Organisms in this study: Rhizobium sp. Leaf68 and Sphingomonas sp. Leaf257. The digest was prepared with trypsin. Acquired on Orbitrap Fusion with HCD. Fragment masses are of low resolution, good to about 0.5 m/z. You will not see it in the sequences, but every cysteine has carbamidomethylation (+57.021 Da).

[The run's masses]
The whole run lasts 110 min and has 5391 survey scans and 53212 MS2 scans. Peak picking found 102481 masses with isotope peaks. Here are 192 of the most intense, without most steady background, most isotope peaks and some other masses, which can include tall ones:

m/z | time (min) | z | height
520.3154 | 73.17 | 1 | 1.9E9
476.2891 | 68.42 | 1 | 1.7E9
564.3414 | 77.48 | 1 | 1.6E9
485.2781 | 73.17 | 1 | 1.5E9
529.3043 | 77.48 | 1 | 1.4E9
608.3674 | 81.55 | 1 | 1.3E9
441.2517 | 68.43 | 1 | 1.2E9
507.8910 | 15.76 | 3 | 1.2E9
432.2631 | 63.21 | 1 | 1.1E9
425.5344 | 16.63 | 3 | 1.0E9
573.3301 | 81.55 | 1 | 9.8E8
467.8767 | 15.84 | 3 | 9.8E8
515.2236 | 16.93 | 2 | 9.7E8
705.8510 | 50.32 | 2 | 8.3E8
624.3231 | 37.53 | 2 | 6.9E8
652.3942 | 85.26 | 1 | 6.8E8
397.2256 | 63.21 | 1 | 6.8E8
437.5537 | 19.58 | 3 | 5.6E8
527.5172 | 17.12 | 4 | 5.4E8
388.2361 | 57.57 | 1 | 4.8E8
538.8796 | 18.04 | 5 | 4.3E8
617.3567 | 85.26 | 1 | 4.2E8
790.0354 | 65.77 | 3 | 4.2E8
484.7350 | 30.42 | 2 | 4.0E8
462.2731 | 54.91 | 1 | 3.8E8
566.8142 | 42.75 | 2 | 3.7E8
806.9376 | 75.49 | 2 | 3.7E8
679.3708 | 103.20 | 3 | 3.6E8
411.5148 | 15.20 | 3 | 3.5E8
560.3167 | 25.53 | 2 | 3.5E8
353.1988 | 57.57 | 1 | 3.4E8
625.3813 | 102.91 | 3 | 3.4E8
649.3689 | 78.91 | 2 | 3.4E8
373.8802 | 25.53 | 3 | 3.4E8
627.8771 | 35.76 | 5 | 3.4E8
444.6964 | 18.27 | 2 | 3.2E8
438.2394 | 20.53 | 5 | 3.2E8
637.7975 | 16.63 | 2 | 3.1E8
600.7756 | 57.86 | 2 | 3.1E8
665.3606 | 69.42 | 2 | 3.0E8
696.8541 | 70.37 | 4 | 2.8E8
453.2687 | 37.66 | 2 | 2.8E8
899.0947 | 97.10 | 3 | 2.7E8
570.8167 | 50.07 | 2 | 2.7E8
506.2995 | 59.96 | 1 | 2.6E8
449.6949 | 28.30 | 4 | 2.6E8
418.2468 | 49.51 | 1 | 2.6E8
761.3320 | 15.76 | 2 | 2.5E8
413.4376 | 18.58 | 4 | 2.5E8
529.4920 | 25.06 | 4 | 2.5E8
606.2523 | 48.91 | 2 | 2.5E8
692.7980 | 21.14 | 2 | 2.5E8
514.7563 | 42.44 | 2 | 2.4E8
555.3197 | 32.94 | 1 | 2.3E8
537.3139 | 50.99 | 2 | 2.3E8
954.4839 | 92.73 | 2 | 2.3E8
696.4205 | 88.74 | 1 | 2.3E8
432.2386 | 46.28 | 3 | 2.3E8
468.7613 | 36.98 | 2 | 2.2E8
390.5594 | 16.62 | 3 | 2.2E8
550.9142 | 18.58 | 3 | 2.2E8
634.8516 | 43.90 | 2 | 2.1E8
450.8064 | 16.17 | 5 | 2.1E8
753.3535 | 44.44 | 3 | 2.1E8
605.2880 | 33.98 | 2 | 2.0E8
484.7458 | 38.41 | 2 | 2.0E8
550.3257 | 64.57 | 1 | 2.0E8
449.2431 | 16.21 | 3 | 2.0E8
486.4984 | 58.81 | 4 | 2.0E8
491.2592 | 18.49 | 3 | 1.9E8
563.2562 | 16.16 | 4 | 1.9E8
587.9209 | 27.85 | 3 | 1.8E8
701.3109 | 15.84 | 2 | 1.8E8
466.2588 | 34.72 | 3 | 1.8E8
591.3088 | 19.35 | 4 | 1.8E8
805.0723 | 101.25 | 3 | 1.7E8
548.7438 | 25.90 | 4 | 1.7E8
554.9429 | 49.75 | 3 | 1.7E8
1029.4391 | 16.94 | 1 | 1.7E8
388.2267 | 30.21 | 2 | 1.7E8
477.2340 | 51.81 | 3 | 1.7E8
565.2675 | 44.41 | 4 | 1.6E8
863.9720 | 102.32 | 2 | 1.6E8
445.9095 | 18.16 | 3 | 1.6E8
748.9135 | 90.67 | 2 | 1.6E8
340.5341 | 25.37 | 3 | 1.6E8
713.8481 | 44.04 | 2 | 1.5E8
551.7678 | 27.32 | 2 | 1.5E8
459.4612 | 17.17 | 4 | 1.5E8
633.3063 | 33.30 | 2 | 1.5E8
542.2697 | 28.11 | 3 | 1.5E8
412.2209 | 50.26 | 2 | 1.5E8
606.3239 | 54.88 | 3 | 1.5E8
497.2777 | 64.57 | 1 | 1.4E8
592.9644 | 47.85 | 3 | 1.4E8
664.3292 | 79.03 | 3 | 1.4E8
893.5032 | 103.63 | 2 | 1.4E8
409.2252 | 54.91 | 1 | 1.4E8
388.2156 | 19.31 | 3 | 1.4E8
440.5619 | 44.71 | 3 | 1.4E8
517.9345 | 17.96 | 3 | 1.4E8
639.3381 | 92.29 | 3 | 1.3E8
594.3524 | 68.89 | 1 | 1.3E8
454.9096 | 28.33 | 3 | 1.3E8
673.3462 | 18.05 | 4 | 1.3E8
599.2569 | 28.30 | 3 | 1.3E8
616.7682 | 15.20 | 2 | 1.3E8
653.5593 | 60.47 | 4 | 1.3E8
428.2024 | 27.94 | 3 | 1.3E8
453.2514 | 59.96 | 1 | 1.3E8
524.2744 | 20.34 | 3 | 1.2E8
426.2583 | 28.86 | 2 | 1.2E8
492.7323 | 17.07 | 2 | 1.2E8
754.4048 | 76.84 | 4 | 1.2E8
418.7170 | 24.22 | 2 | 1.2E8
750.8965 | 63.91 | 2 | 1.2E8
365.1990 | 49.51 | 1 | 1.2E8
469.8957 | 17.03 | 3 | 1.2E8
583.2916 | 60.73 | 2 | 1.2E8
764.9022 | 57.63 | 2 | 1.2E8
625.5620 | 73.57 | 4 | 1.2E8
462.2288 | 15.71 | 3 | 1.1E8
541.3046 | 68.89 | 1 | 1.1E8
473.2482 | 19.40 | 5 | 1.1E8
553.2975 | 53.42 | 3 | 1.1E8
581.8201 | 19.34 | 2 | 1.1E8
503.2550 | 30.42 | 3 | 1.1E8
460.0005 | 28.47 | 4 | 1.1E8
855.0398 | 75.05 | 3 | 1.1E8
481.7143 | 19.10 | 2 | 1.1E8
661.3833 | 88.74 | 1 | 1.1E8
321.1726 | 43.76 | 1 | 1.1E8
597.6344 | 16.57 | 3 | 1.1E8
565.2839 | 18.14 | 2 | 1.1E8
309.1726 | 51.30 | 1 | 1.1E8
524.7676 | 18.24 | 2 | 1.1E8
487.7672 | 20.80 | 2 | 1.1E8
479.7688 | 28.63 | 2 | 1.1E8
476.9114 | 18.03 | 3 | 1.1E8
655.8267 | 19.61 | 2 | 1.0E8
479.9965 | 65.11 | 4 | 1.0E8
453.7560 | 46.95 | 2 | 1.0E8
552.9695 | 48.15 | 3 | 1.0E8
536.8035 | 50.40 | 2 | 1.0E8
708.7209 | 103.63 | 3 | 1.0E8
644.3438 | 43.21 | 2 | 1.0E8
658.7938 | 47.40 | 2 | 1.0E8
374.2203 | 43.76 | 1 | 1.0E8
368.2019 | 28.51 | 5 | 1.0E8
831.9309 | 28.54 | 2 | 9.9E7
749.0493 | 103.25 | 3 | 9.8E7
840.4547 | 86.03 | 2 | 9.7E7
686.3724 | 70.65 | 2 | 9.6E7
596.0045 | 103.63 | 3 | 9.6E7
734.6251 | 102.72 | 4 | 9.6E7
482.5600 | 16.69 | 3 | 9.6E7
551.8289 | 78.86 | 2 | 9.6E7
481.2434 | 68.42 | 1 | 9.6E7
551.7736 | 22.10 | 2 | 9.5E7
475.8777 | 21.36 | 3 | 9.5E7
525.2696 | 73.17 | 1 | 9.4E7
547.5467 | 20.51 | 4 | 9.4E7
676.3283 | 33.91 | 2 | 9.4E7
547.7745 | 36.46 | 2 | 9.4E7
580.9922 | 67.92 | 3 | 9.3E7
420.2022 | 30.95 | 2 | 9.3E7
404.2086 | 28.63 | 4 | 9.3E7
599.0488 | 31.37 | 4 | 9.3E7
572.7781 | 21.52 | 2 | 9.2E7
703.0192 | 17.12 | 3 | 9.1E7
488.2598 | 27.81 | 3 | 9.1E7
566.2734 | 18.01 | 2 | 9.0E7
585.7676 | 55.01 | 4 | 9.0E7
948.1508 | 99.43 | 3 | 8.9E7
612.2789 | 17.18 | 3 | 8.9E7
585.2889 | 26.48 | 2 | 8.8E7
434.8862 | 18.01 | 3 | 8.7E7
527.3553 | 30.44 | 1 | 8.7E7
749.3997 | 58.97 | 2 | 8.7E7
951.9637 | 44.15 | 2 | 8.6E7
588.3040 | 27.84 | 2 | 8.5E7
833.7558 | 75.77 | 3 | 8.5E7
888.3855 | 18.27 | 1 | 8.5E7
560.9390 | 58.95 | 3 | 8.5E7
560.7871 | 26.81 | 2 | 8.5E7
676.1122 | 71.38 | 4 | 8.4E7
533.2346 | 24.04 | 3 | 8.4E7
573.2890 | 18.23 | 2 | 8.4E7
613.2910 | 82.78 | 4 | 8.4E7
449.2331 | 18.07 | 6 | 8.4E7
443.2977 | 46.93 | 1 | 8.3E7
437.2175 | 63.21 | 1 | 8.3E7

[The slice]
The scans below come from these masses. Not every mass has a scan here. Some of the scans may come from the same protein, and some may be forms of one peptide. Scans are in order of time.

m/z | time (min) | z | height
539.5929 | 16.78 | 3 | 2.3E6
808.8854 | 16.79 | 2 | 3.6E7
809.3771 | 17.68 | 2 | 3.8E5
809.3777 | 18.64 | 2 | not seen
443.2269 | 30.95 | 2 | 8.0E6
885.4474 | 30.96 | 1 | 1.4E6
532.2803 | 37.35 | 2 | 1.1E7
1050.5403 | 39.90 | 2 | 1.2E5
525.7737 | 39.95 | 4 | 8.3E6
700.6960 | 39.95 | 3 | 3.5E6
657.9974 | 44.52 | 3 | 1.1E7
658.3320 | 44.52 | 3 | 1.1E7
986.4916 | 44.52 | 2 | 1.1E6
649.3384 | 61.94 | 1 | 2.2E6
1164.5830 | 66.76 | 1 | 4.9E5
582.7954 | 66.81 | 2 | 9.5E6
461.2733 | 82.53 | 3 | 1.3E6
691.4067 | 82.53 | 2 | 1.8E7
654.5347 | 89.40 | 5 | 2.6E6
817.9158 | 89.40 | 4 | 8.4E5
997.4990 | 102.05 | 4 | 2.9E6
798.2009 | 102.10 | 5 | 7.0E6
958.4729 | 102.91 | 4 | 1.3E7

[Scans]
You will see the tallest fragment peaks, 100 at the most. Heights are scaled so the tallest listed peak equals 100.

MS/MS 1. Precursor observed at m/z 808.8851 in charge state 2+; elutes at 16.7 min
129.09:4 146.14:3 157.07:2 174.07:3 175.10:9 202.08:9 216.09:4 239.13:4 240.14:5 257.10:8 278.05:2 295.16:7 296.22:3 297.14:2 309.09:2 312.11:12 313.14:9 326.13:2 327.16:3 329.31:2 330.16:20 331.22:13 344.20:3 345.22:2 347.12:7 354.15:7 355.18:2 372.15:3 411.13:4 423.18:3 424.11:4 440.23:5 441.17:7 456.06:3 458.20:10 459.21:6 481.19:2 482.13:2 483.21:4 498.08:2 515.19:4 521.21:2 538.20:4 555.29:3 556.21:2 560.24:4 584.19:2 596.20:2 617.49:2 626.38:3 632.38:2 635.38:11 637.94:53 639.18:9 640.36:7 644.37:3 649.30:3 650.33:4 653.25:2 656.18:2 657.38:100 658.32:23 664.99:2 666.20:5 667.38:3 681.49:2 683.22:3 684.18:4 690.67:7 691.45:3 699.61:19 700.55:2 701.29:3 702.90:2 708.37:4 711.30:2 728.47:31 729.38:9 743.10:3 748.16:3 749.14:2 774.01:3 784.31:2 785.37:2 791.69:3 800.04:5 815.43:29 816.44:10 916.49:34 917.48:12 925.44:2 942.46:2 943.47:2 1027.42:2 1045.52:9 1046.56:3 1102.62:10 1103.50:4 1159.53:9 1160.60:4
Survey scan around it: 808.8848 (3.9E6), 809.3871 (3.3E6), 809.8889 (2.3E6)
Marked peaks:
y1-H2O	157.07
a2	174.07
y1	175.10
b2	202.08
y2-NH3	257.10
b3-H2O	312.11
b3	330.16
y3	331.22
b4-H2O	440.23
b4	458.20
b5	515.19
b6-NH3	555.29
y5	560.24
y13-H2O++	635.38
y6	657.38
y6 13C	658.32
b7-H2O	683.22
b7-NH3	684.18
b7	701.29
y7	728.47
y7 13C	729.38
b8-H2O	784.31
y8	815.43
y8 13C	816.44
y9	916.49
y9 13C	917.48
b10-H2O	942.46
y10-H2O	1027.42
y10	1045.52
y10 13C	1046.56
y11	1102.62
y11 13C	1103.50
y12	1159.53
y12 13C	1160.60
Peptide call: NSQQGGETSAPTQGVR (near certain)

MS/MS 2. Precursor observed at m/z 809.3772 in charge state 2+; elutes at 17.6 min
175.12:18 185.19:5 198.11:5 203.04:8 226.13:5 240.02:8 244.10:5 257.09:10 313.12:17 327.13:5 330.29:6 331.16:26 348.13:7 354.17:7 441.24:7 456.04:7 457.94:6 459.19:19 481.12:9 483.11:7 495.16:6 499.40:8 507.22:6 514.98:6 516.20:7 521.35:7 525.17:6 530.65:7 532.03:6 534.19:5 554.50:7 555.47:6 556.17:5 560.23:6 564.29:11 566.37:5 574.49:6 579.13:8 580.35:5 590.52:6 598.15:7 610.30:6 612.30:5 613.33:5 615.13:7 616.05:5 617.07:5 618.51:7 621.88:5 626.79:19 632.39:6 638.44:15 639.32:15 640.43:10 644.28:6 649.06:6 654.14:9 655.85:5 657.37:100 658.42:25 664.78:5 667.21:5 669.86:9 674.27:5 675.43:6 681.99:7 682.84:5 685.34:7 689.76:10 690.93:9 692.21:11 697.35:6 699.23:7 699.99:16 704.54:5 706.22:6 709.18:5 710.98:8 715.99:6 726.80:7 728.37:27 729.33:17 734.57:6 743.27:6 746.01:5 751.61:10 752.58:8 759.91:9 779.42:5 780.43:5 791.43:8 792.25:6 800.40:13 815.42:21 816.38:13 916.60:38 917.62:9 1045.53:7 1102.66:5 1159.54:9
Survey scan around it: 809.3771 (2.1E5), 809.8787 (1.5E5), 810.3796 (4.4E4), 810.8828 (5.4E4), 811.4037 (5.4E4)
Relative to scan 1, the neutral mass is about 0.98 Da heavier. Shared peaks include scan 1's y5, y6, y7, y8, y9, y10 and y12.
Marked peaks:
y1 or a2	175.12
b2	203.04
y2-NH3	257.09
b3-H2O	313.12
b3 or y3	331.16
b4 or y4	459.19
b5	516.20
b6-NH3	556.17
y5	560.23
y6	657.37
y6 13C	658.42
a7	674.27
y7	728.37
parent-H2O++	800.40
y8	815.42
y8 13C	816.38
y9	916.60
y9 13C	917.62
y10	1045.53
y12	1159.54
Peptide call: N[Deamidated]SQQGGETSAPTQGVR (likely); else NSQQ[Deamidated]GGETSAPTQGVR (long shot); else NSQ[Deamidated]QGGETSAPTQGVR (long shot)
Localization is not certain.

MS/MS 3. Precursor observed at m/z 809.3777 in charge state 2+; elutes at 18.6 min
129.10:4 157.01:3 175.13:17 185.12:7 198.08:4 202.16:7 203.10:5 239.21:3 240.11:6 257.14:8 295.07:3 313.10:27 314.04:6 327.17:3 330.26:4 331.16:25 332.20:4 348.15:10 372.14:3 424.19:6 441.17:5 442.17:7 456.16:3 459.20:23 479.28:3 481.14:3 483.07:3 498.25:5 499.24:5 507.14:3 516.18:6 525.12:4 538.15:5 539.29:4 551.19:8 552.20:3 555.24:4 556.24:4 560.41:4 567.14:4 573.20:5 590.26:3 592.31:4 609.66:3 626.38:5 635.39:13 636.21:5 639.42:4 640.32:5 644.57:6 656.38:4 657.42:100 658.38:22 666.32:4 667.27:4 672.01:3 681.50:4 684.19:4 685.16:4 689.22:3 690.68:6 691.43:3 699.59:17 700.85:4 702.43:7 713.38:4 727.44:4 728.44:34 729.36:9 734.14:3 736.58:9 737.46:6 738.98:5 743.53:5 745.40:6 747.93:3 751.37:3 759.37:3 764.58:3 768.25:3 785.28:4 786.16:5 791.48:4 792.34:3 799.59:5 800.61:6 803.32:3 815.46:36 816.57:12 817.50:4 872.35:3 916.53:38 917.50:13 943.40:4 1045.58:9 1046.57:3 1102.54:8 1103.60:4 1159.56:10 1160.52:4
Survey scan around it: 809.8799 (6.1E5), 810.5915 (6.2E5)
Compared with scan 1, the neutral mass is about 0.99 Da heavier. The peaks in common include scan 1's y5, y6, y7, y8, y9, y10 and y11.
Marked peaks:
y1 or a2	175.13
b2-H2O	185.12
b2	203.10
y2-NH3	257.14
b3-H2O	313.10
b3 or y3	331.16
b4-H2O	441.17
b4-NH3	442.17
b4 or y4	459.20
b5-H2O	498.25
b5-NH3	499.24
b5	516.18
b6-H2O	555.24
b6-NH3	556.24
y5	560.41
b6	573.20
y13-H2O++	635.39
y6-H2O	639.42
y6-NH3	640.32
y6	657.42
y6 13C	658.38
b7-H2O	684.19
y14-H2O++	699.59
b7	702.43
y7	728.44
y7 13C	729.36
b8-H2O	785.28
b8	803.32
y8	815.46
y8 13C	816.57
b9-H2O	872.35
y9	916.53
y9 13C	917.50
b10-H2O	943.40
y10	1045.58
y10 13C	1046.57
y11	1102.54
y11 13C	1103.60
y12 or b12	1159.56
Peptide call: N[Deamidated]SQQGGETSAPTQGVR (likely); else NSQQ[Deamidated]GGETSAPTQGVR (long shot); else NSQ[Deamidated]QGGETSAPTQGVR (long shot)
Localization is not certain.

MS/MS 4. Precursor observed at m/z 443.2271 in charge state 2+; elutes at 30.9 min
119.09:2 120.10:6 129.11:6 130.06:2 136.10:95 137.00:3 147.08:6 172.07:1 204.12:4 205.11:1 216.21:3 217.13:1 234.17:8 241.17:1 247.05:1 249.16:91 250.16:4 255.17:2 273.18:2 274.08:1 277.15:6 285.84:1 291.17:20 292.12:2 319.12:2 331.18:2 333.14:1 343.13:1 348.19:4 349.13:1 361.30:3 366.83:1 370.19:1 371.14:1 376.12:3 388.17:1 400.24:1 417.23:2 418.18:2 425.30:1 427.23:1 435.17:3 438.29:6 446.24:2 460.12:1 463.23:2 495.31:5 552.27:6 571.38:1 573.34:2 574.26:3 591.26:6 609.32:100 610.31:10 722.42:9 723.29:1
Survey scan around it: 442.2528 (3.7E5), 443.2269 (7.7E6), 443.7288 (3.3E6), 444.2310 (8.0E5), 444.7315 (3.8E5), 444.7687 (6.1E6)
Marked peaks:
immonium F	120.10
y1-H2O	129.11
y1	147.08
y2-H2O	216.21
y2	234.17
a2	249.16
y3-H2O	273.18
b2	277.15
y3	291.17
y4	438.29
y5	495.31
y6	552.27
y7-H2O	591.26
y7	609.32
y7 13C	610.31
y8	722.42
y8 13C	723.29
Peptide call: YIGGGFGSK (near certain)

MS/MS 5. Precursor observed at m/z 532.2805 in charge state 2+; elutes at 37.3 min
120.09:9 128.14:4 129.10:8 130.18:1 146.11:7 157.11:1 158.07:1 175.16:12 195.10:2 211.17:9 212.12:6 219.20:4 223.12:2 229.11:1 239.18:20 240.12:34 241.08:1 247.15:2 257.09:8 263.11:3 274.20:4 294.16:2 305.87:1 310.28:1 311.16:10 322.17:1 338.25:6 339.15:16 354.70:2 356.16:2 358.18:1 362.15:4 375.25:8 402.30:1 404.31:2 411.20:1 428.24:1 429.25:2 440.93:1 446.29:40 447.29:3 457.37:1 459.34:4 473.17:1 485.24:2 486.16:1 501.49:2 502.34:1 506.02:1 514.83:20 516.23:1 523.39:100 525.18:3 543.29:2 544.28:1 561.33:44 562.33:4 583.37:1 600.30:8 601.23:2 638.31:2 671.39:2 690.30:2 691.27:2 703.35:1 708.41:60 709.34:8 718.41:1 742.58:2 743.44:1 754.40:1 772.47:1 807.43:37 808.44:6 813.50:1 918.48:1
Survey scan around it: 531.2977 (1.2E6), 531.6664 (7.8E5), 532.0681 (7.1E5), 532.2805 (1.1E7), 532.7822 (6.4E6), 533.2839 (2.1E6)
Marked peaks:
immonium F	120.09
y1	175.16
b2-H2O	239.18
b2-NH3	240.12
b2	257.09
y2	274.20
b3-H2O	338.25
b3-NH3	339.15
b3	356.16
y3	375.25
y4	446.29
y4 13C	447.29
y8-H2O++	459.34
b4-H2O	485.24
parent-H2O++	523.39
y5	561.33
y5 13C	562.33
b5-H2O	600.30
y6	708.41
y6 13C	709.34
y7	807.43
y7 13C	808.44
Peptide call: QQVFDATVR (near certain)

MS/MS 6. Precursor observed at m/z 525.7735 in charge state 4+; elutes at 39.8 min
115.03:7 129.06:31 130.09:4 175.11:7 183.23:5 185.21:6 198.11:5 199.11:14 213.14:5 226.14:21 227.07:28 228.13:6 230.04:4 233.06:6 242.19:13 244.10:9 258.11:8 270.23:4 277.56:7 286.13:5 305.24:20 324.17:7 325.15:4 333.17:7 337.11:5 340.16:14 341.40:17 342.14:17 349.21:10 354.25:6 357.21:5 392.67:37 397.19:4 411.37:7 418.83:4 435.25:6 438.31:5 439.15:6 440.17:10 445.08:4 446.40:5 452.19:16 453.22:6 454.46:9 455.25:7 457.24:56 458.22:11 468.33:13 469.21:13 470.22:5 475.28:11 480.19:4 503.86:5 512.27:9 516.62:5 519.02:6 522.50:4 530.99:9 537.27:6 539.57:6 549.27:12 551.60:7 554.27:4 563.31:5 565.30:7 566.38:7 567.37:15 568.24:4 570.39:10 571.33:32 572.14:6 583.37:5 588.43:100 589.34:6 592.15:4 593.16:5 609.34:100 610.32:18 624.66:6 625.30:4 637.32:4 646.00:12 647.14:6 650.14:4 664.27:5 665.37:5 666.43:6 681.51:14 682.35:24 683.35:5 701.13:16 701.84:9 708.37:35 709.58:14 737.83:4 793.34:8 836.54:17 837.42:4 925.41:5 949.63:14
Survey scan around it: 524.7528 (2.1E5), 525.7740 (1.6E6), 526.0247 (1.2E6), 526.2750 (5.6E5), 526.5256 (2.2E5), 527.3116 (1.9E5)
Marked peaks:
y2-H2O	244.10
y5++	305.24
b3-H2O	324.17
b3 or b6++	342.14
y3	349.21
y10+++	392.67
b4-NH3	440.17
b4	457.24
b4 13C	458.22
y8++	475.28
y4	512.27
b5-NH3	537.27
b5	554.27
b10-H2O++	567.37
y10++	588.43
y5	609.34
y5 13C	610.32
y11++	646.00
b6	682.35
b6 13C	683.35
y6	708.37
b7-NH3	793.34
y7	836.54
y7 13C	837.42
b8	925.41
y8	949.63
Peptide call: KVNDPQQDPELKVPYSSR (near certain)

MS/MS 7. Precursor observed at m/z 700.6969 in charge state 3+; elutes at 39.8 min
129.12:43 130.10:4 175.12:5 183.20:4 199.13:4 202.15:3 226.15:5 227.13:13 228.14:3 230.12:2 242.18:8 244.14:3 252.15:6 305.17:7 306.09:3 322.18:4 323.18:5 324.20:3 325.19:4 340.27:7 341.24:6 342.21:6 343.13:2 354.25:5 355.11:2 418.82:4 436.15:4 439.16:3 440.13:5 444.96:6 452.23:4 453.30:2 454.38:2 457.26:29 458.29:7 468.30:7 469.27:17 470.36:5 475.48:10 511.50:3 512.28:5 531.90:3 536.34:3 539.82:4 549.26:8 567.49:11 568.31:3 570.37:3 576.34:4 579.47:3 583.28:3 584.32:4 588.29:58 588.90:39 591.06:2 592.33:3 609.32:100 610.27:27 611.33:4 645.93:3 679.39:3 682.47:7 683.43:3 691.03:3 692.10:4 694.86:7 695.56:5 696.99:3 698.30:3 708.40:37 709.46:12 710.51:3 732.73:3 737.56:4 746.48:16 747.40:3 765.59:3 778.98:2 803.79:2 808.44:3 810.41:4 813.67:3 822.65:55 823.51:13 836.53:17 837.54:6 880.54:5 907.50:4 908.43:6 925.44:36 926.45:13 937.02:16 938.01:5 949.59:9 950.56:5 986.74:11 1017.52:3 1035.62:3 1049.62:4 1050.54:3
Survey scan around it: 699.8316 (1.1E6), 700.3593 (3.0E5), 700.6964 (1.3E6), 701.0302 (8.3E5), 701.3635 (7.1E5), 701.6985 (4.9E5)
The same neutral mass as scan 6, in a different charge state and at about the same time. Shared peaks include scan 6's b8, y4, y5, y6, y7, y8, y8++ and y10++.
Marked peaks:
y2-H2O	244.14
b3-NH3	325.19
b3	342.21
b4	457.26
b4 13C	458.29
y8++	475.48
y4	512.28
b5-H2O	536.34
y9++	539.82
b10-H2O++	567.49
b10++	576.34
y10++	588.29
y5-NH3	592.33
y5	609.32
y5 13C	610.27
b6	682.47
b6 13C	683.43
y6	708.40
y6 13C	709.46
b13++	746.48
b7	810.41
y14++	822.65
y7	836.53
y7 13C	837.54
b8-H2O	907.50
b8-NH3	908.43
b8	925.44
b8 13C	926.45
y16++	937.02
y8	949.59
y8 13C	950.56
y17++	986.74
Peptide call: KVNDPQQDPELKVPYSSR (near certain)

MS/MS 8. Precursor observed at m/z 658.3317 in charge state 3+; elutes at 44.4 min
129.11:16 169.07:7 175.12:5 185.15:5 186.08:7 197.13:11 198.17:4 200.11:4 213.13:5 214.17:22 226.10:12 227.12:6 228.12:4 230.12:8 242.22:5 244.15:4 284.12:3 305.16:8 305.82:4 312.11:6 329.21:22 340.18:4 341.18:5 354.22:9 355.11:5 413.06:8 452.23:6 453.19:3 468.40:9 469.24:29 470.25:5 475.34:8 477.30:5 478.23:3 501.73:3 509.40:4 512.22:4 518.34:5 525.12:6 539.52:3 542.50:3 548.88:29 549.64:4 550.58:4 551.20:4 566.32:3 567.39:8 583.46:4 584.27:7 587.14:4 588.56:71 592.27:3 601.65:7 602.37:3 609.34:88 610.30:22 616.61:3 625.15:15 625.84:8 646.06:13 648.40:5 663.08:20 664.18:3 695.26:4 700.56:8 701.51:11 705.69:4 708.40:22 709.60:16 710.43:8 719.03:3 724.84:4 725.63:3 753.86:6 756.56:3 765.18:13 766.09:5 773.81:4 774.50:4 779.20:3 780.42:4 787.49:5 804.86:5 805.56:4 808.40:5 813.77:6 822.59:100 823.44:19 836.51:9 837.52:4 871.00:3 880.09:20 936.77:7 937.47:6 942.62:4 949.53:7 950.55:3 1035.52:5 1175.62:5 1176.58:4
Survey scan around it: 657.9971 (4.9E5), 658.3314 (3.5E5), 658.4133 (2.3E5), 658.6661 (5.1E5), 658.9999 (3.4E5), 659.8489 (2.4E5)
Marked peaks:
y1	175.12
b2-NH3	197.13
b2	214.17
y2-H2O	244.15
y5++	305.16
b3-NH3	312.11
b3	329.21
y8++	475.34
y14+++	548.88
y10++	588.56
y5-NH3	592.27
y5	609.34
y5 13C	610.30
y16+++	625.15
y11++	646.06
y6	708.40
y13-H2O++	765.18
y14++	822.59
y7	836.51
y7 13C	837.52
y15++	880.09
y8	949.53
y8 13C	950.55
y10	1175.62
y10 13C	1176.58
Peptide call: VNDPQQDPELKVPYSSR picked at isotope +1 (near certain)

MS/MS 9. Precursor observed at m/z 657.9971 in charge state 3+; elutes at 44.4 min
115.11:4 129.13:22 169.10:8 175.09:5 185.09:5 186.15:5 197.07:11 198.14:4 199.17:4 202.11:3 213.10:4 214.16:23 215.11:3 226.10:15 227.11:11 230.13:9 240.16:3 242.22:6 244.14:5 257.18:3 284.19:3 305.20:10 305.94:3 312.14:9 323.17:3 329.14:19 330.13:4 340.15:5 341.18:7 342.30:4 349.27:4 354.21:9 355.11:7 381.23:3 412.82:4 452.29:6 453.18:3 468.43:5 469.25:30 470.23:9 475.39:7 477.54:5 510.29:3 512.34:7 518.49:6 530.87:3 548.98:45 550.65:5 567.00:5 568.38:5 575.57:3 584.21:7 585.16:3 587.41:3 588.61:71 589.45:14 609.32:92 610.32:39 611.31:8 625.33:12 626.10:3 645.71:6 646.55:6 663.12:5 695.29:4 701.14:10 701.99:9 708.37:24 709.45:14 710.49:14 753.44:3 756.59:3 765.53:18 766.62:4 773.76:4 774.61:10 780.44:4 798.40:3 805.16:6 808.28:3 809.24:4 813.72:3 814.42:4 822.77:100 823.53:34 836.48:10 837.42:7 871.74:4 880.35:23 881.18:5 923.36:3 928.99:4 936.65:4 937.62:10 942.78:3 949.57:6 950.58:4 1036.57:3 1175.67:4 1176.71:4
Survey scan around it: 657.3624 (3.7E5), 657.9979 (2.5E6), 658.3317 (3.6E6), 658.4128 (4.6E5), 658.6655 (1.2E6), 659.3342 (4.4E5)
Against scan 6, the neutral mass is about 128.10 Da lighter. The peaks in common include scan 6's y3, y5, y5++, y6, y7, y8, y8++ and y10++. Moved by the same mass: that scan's b4 to 329.14 (b3 here).
Marked peaks:
y1	175.09
b2-NH3	197.07
b2	214.16
y2-H2O	244.14
y5++	305.20
b3-NH3	312.14
b3	329.14
y3	349.27
y8++	475.39
y14+++	548.98
y10++	588.61
y5	609.32
y5 13C	610.32
y16+++	625.33
y6	708.37
y14++	822.77
y7	836.48
y7 13C	837.42
y15++	880.35
y8	949.57
y8 13C	950.58
y10	1175.67
Peptide call: VNDPQQDPELKVPYSSR (near certain)

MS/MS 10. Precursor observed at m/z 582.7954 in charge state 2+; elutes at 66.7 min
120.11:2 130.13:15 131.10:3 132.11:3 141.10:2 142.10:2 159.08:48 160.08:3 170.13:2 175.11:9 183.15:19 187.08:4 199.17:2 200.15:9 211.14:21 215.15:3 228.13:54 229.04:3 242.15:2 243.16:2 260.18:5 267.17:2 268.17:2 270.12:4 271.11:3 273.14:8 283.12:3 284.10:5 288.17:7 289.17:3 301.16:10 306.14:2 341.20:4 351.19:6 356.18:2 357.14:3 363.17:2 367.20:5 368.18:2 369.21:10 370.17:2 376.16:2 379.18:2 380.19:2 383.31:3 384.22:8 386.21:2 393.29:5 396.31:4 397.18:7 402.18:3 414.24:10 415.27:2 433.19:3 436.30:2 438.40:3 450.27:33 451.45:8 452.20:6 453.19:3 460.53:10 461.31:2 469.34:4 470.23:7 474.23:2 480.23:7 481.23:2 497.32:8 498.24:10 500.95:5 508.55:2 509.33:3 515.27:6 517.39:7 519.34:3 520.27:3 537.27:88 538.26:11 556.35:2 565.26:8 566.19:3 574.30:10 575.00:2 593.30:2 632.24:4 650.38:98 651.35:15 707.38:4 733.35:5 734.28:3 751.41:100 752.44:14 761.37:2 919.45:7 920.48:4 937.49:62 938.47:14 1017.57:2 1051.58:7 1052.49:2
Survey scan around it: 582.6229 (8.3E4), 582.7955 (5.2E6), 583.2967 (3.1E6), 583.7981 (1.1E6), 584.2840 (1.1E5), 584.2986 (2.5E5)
Marked peaks:
immonium W	159.08
y1	175.11
a2	200.15
b2-NH3	211.14
b2	228.13
y2-H2O	288.17
y2	306.14
a3	386.21
y3	393.29
b3-H2O	396.31
b3-NH3	397.18
b3	414.24
b3 13C	415.27
y4-NH3	433.19
y4	450.27
y4 13C	451.45
b4-H2O	497.32
b4-NH3	498.24
b4	515.27
y5-H2O	519.34
y5-NH3	520.27
y5	537.27
y5 13C	538.26
y6	650.38
y6 13C	651.35
y7-H2O	733.35
y7-H2O 13C	734.28
y7	751.41
y7 13C	752.44
y8-H2O	919.45
y8	937.49
y8 13C	938.47
y9	1051.58
y9 13C	1052.49
Peptide call: LNWTLSGSMR (near certain)

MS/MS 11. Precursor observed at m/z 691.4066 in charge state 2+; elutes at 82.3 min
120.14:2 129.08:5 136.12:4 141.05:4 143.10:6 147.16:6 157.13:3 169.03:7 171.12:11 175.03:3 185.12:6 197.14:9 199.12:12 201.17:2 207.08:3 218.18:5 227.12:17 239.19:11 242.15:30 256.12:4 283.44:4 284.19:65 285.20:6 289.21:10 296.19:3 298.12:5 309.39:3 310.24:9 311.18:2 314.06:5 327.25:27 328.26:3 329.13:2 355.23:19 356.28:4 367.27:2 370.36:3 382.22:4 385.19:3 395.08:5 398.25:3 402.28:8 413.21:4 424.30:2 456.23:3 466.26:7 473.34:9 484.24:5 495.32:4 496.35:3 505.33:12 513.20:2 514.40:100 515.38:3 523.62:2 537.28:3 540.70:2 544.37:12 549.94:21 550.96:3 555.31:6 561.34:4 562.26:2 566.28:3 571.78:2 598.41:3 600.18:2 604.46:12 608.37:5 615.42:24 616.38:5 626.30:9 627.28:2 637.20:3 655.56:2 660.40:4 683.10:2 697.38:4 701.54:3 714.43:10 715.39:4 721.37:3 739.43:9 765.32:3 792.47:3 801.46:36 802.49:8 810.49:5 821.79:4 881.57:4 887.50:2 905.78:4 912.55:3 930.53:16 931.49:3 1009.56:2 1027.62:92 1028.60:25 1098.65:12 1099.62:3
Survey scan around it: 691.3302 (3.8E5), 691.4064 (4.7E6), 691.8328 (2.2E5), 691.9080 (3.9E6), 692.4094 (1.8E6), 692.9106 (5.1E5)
Marked peaks:
y1-H2O	129.08
a2	143.10
y1	147.16
b2	171.12
y2-NH3	201.17
y2	218.18
a3	256.12
b3	284.19
y3	289.21
a4	327.25
b4	355.23
b4 13C	356.28
y4	402.28
a5	424.30
y5	473.34
y11-H2O++	505.33
y11++	514.40
y6	544.37
y12++	549.94
y7-NH3	598.41
y7	615.42
y7 13C	616.38
y8	714.43
y8 13C	715.39
a8	739.43
y9	801.46
y9 13C	802.49
a9	810.49
a10	881.57
y10-H2O	912.55
y10	930.53
y10 13C	931.49
y11-H2O	1009.56
y11	1027.62
y11 13C	1028.60
y12	1098.65
y12 13C	1099.62
Peptide call: LGIAPESVAAAIAAK (near certain)

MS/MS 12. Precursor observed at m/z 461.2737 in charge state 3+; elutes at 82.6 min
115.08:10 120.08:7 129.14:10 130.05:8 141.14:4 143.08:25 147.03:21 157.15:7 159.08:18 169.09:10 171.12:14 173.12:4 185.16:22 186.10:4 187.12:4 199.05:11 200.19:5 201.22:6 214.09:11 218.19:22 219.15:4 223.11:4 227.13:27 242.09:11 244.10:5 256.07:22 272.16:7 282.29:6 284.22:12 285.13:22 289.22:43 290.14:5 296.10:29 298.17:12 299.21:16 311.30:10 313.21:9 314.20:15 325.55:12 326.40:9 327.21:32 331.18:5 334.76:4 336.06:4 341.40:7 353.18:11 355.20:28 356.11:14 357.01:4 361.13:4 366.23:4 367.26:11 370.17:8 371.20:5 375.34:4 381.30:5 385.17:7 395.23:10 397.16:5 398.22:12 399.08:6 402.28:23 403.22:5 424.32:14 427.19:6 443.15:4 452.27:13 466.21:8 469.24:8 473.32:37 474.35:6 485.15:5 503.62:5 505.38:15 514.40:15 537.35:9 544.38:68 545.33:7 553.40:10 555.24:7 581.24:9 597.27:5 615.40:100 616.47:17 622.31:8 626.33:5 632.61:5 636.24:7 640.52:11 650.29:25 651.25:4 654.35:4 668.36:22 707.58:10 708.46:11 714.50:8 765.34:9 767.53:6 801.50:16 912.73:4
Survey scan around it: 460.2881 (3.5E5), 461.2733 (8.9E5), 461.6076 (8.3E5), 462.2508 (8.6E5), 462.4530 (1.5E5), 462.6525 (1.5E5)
Same neutral mass as scan 11, at another charge and at about the same time. Recurring here: scan 11's y3, y4, y5, y6, y7, y8, y9 and y11++.
Marked peaks:
y1-H2O	129.14
a2	143.08
y1	147.03
b2	171.12
y2	218.19
y3-NH3	272.16
b3	284.22
y3	289.22
a4	327.21
b7++	334.76
b4	355.20
y4	402.28
y4 13C	403.22
a5	424.32
b5	452.27
y5	473.32
y5 13C	474.35
y11++	514.40
y6	544.38
y6 13C	545.33
b6	581.24
y7	615.40
y7 13C	616.47
b7	668.36
y8	714.50
b8	767.53
y9	801.50
Peptide call: LGIAPESVAAAIAAK (near certain)

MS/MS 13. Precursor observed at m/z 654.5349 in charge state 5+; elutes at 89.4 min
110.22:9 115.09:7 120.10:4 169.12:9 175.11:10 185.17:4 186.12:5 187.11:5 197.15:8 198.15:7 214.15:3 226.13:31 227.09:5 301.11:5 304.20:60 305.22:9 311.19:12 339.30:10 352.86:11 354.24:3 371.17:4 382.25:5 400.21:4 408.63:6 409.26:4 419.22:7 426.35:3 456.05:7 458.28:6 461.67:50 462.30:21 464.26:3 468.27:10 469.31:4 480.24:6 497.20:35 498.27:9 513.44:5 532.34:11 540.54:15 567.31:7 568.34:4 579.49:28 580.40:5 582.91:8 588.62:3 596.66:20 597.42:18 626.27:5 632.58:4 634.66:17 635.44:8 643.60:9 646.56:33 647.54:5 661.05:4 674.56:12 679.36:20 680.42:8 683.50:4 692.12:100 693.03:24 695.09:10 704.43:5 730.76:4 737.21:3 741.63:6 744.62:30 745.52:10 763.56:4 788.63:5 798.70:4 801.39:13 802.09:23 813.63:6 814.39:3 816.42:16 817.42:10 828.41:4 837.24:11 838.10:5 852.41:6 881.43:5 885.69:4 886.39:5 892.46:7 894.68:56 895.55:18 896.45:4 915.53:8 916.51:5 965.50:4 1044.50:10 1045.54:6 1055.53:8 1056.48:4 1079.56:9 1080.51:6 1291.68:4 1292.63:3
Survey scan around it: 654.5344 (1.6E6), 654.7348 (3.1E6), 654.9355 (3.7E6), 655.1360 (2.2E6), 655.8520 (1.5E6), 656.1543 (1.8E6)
Marked peaks:
immonium H	110.22
immonium F	120.10
y1	175.11
a2	185.17
y2	304.20
b7++	382.25
y3	419.22
y7++	458.28
b4	464.26
y4	532.34
y9++ or b5	579.49
b16+++ or b10++	596.66
y10++	643.60
b11++	646.56
y5	679.36
y5 13C	680.42
y11++	692.12
b12++	695.09
b13++	744.62
b7	763.56
b14++	801.39
y6	816.42
y6 13C	817.42
b15++	837.24
b8	892.46
b16++	894.68
y7	915.53
y7 13C	916.51
y8	1044.50
y8 13C	1045.54
b9	1055.53
b11	1291.68
b11 13C	1292.63
Peptide call: LVNHDLAEYHVPVNADVPQLEVHFLDER (near certain)

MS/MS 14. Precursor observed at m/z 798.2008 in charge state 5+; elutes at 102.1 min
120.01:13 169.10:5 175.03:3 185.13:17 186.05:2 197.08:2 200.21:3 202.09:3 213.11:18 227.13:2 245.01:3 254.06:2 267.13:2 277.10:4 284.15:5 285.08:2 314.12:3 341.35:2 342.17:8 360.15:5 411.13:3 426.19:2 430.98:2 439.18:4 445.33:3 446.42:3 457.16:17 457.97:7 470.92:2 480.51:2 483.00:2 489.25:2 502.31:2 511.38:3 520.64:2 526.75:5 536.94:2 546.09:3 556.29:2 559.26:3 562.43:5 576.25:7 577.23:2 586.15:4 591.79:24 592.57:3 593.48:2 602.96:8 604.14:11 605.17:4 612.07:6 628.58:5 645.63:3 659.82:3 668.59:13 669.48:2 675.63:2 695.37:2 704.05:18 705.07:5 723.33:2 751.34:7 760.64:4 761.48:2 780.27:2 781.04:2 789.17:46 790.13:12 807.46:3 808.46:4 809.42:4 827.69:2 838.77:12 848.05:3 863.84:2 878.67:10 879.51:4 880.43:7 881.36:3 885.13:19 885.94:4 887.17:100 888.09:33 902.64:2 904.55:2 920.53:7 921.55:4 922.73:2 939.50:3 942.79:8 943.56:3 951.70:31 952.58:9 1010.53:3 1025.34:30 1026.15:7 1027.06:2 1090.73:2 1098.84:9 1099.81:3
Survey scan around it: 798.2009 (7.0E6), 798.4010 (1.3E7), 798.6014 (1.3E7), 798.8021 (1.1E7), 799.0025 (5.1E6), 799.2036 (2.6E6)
Marked peaks:
immonium F	120.01
y1	175.03
a2	185.13
b2	213.11
b3	284.15
y3	445.33
b12-H2O++	602.96
b13++	668.59
y12++	704.05
y14++	789.17
b8	807.46
y15++ or b16++	838.77
y23+++	885.13
y16++	887.17
b9	920.53
b9 13C	921.55
y17++	951.70
y18++	1025.34
y19++	1098.84
Peptide call: IVALGHESITSNLPDEDFFEPVGIGTHFLYGGENRR (near certain)

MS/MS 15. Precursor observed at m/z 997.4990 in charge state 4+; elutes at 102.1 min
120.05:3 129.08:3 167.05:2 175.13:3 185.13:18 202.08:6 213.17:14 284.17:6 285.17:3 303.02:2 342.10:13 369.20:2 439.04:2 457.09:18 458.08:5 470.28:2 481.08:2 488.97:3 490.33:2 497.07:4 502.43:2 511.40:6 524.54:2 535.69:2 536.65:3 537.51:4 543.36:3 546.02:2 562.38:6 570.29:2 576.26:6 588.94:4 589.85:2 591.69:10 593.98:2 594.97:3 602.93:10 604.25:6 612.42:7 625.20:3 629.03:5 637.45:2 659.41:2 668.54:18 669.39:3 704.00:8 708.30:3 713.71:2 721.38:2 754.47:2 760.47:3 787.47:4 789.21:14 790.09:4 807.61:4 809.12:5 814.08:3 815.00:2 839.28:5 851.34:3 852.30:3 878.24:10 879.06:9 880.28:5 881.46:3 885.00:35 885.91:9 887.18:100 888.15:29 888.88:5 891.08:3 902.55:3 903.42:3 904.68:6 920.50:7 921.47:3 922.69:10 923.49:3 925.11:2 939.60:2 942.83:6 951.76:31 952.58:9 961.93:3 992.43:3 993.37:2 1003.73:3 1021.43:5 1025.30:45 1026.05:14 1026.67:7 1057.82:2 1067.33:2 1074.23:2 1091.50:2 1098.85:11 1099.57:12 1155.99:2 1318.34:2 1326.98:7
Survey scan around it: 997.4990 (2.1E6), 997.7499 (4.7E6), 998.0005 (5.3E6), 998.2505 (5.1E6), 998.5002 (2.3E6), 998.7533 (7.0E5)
Same neutral mass as scan 14, at another charge and at about the same time. Recurring here: that scan's b9, b13++, y1, y16++, y17++, y18++, y19++ and y23+++.
Marked peaks:
immonium F	120.05
y1	175.13
a2	185.13
b2	213.17
b3	284.17
b12-H2O++	602.93
b13++	668.54
y7	851.34
y23+++	885.00
y16++	887.18
b9-H2O	902.55
b9	920.50
b9 13C	921.47
y24+++	922.69
y17++	951.76
b10	1021.43
y18++	1025.30
y19++	1098.85
Peptide call: IVALGHESITSNLPDEDFFEPVGIGTHFLYGGENRR (near certain)

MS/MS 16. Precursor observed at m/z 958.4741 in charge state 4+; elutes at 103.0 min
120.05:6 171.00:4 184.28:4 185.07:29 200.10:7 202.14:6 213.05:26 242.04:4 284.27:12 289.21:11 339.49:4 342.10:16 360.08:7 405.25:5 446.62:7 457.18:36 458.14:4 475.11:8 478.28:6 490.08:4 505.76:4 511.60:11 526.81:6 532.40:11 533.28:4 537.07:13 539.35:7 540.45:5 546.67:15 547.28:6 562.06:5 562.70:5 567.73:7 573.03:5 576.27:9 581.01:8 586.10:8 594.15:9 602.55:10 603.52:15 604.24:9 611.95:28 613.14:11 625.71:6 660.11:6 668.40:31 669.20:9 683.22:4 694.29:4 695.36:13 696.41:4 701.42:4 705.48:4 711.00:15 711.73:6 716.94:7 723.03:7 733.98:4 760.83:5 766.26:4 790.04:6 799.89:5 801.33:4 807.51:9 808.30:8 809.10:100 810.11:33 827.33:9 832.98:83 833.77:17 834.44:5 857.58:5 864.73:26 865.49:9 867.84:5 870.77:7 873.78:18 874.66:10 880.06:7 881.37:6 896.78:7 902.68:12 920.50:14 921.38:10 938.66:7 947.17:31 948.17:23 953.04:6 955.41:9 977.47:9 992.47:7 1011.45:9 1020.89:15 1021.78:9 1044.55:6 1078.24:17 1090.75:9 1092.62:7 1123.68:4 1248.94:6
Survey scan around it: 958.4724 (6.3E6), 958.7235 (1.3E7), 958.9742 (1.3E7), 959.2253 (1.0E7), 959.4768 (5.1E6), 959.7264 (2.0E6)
Compared with scan 15, the neutral mass is about 156.10 Da lighter. The peaks in common include scan 15's b2, b3, b9 and b13++. Shifted by that mass, divided by the ion's charge: scan 15's y7 to 695.36 (y6 here), y16++ to 809.10 (y15++ here), y18++ to 947.17 (y17++ here), y19++ to 1020.89 (y18++ here), y23+++ to 832.98 (y22+++ here).
Marked peaks:
immonium F	120.05
b2	213.05
b3	284.27
y2	289.21
y4-H2O	457.18
y4-H2O 13C	458.14
y8++	478.28
b10++	511.60
y5	532.40
y5 13C	533.28
b12++	611.95
b13++	668.40
y6	695.36
y6 13C	696.41
y13++	711.00
b14++	716.94
b8	807.51
y15++	809.10
y22+++	832.98
b9	920.50
b9 13C	921.38
y17++	947.17
y8	955.41
y18++	1020.89
y19++	1078.24
y9	1092.62
Peptide call: IVALGHESITSNLPDEDFFEPVGIGTHFLYGGENR (near certain)

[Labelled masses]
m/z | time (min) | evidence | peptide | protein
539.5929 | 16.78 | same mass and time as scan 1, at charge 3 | NSQQGGETSAPTQGVR | Xanthine dehydrogenase family protein molybdopterin-binding subunit (A0ABU5LM02)
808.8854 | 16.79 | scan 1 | NSQQGGETSAPTQGVR | Xanthine dehydrogenase family protein molybdopterin-binding subunit (A0ABU5LM02)
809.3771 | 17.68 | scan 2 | N[Deamidated]SQQGGETSAPTQGVR (site uncertain) | Xanthine dehydrogenase family protein molybdopterin-binding subunit (A0ABU5LM02)
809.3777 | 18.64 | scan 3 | N[Deamidated]SQQGGETSAPTQGVR (site uncertain) | Xanthine dehydrogenase family protein molybdopterin-binding subunit (A0ABU5LM02)
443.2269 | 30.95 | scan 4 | YIGGGFGSK | Xanthine dehydrogenase family protein molybdopterin-binding subunit (A0ABU5LM02)
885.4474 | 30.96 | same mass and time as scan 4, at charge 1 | YIGGGFGSK | Xanthine dehydrogenase family protein molybdopterin-binding subunit (A0ABU5LM02)
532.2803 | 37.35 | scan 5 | QQVFDATVR | Xanthine dehydrogenase family protein molybdopterin-binding subunit (A0ABU5LM02)
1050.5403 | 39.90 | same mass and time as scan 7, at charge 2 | KVNDPQQDPELKVPYSSR | Xanthine dehydrogenase family protein molybdopterin-binding subunit (A0ABU5LM02)
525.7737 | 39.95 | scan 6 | KVNDPQQDPELKVPYSSR | Xanthine dehydrogenase family protein molybdopterin-binding subunit (A0ABU5LM02)
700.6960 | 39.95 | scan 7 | KVNDPQQDPELKVPYSSR | Xanthine dehydrogenase family protein molybdopterin-binding subunit (A0ABU5LM02)
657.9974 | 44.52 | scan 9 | VNDPQQDPELKVPYSSR | Xanthine dehydrogenase family protein molybdopterin-binding subunit (A0ABU5LM02)
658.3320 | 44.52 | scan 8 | VNDPQQDPELKVPYSSR picked at isotope +1 | Xanthine dehydrogenase family protein molybdopterin-binding subunit (A0ABU5LM02)
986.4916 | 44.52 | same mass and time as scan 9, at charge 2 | VNDPQQDPELKVPYSSR | Xanthine dehydrogenase family protein molybdopterin-binding subunit (A0ABU5LM02)
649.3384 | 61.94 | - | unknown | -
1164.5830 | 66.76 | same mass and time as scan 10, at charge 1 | LNWTLSGSMR | Xanthine dehydrogenase family protein molybdopterin-binding subunit (A0ABU5LM02)
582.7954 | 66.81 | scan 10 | LNWTLSGSMR | Xanthine dehydrogenase family protein molybdopterin-binding subunit (A0ABU5LM02)
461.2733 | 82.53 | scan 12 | LGIAPESVAAAIAAK | Xanthine dehydrogenase family protein molybdopterin-binding subunit (A0ABU5LM02)
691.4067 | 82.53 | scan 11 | LGIAPESVAAAIAAK | Xanthine dehydrogenase family protein molybdopterin-binding subunit (A0ABU5LM02)
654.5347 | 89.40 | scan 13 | LVNHDLAEYHVPVNADVPQLEVHFLDER | a variant or close relative of Xanthine dehydrogenase family protein molybdopterin-binding subunit (A0ABU5LM02)
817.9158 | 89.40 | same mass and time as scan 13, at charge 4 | LVNHDLAEYHVPVNADVPQLEVHFLDER | a variant or close relative of Xanthine dehydrogenase family protein molybdopterin-binding subunit (A0ABU5LM02)
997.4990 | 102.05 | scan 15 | IVALGHESITSNLPDEDFFEPVGIGTHFLYGGENRR | Xanthine dehydrogenase family protein molybdopterin-binding subunit (A0ABU5LM02)
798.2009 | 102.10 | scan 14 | IVALGHESITSNLPDEDFFEPVGIGTHFLYGGENRR | Xanthine dehydrogenase family protein molybdopterin-binding subunit (A0ABU5LM02)
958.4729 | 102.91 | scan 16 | IVALGHESITSNLPDEDFFEPVGIGTHFLYGGENR | Xanthine dehydrogenase family protein molybdopterin-binding subunit (A0ABU5LM02)

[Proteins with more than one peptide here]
- Scans 1, 2, 3, 4, 5, 6, 7, 8, 9, 10, 11, 12, 13, 14, 15 and 16: 10 peptides of Xanthine dehydrogenase family protein molybdopterin-binding subunit (N4G62_02770, A0ABU5LM02, Sphingomonas sanguinis) or of its close relatives.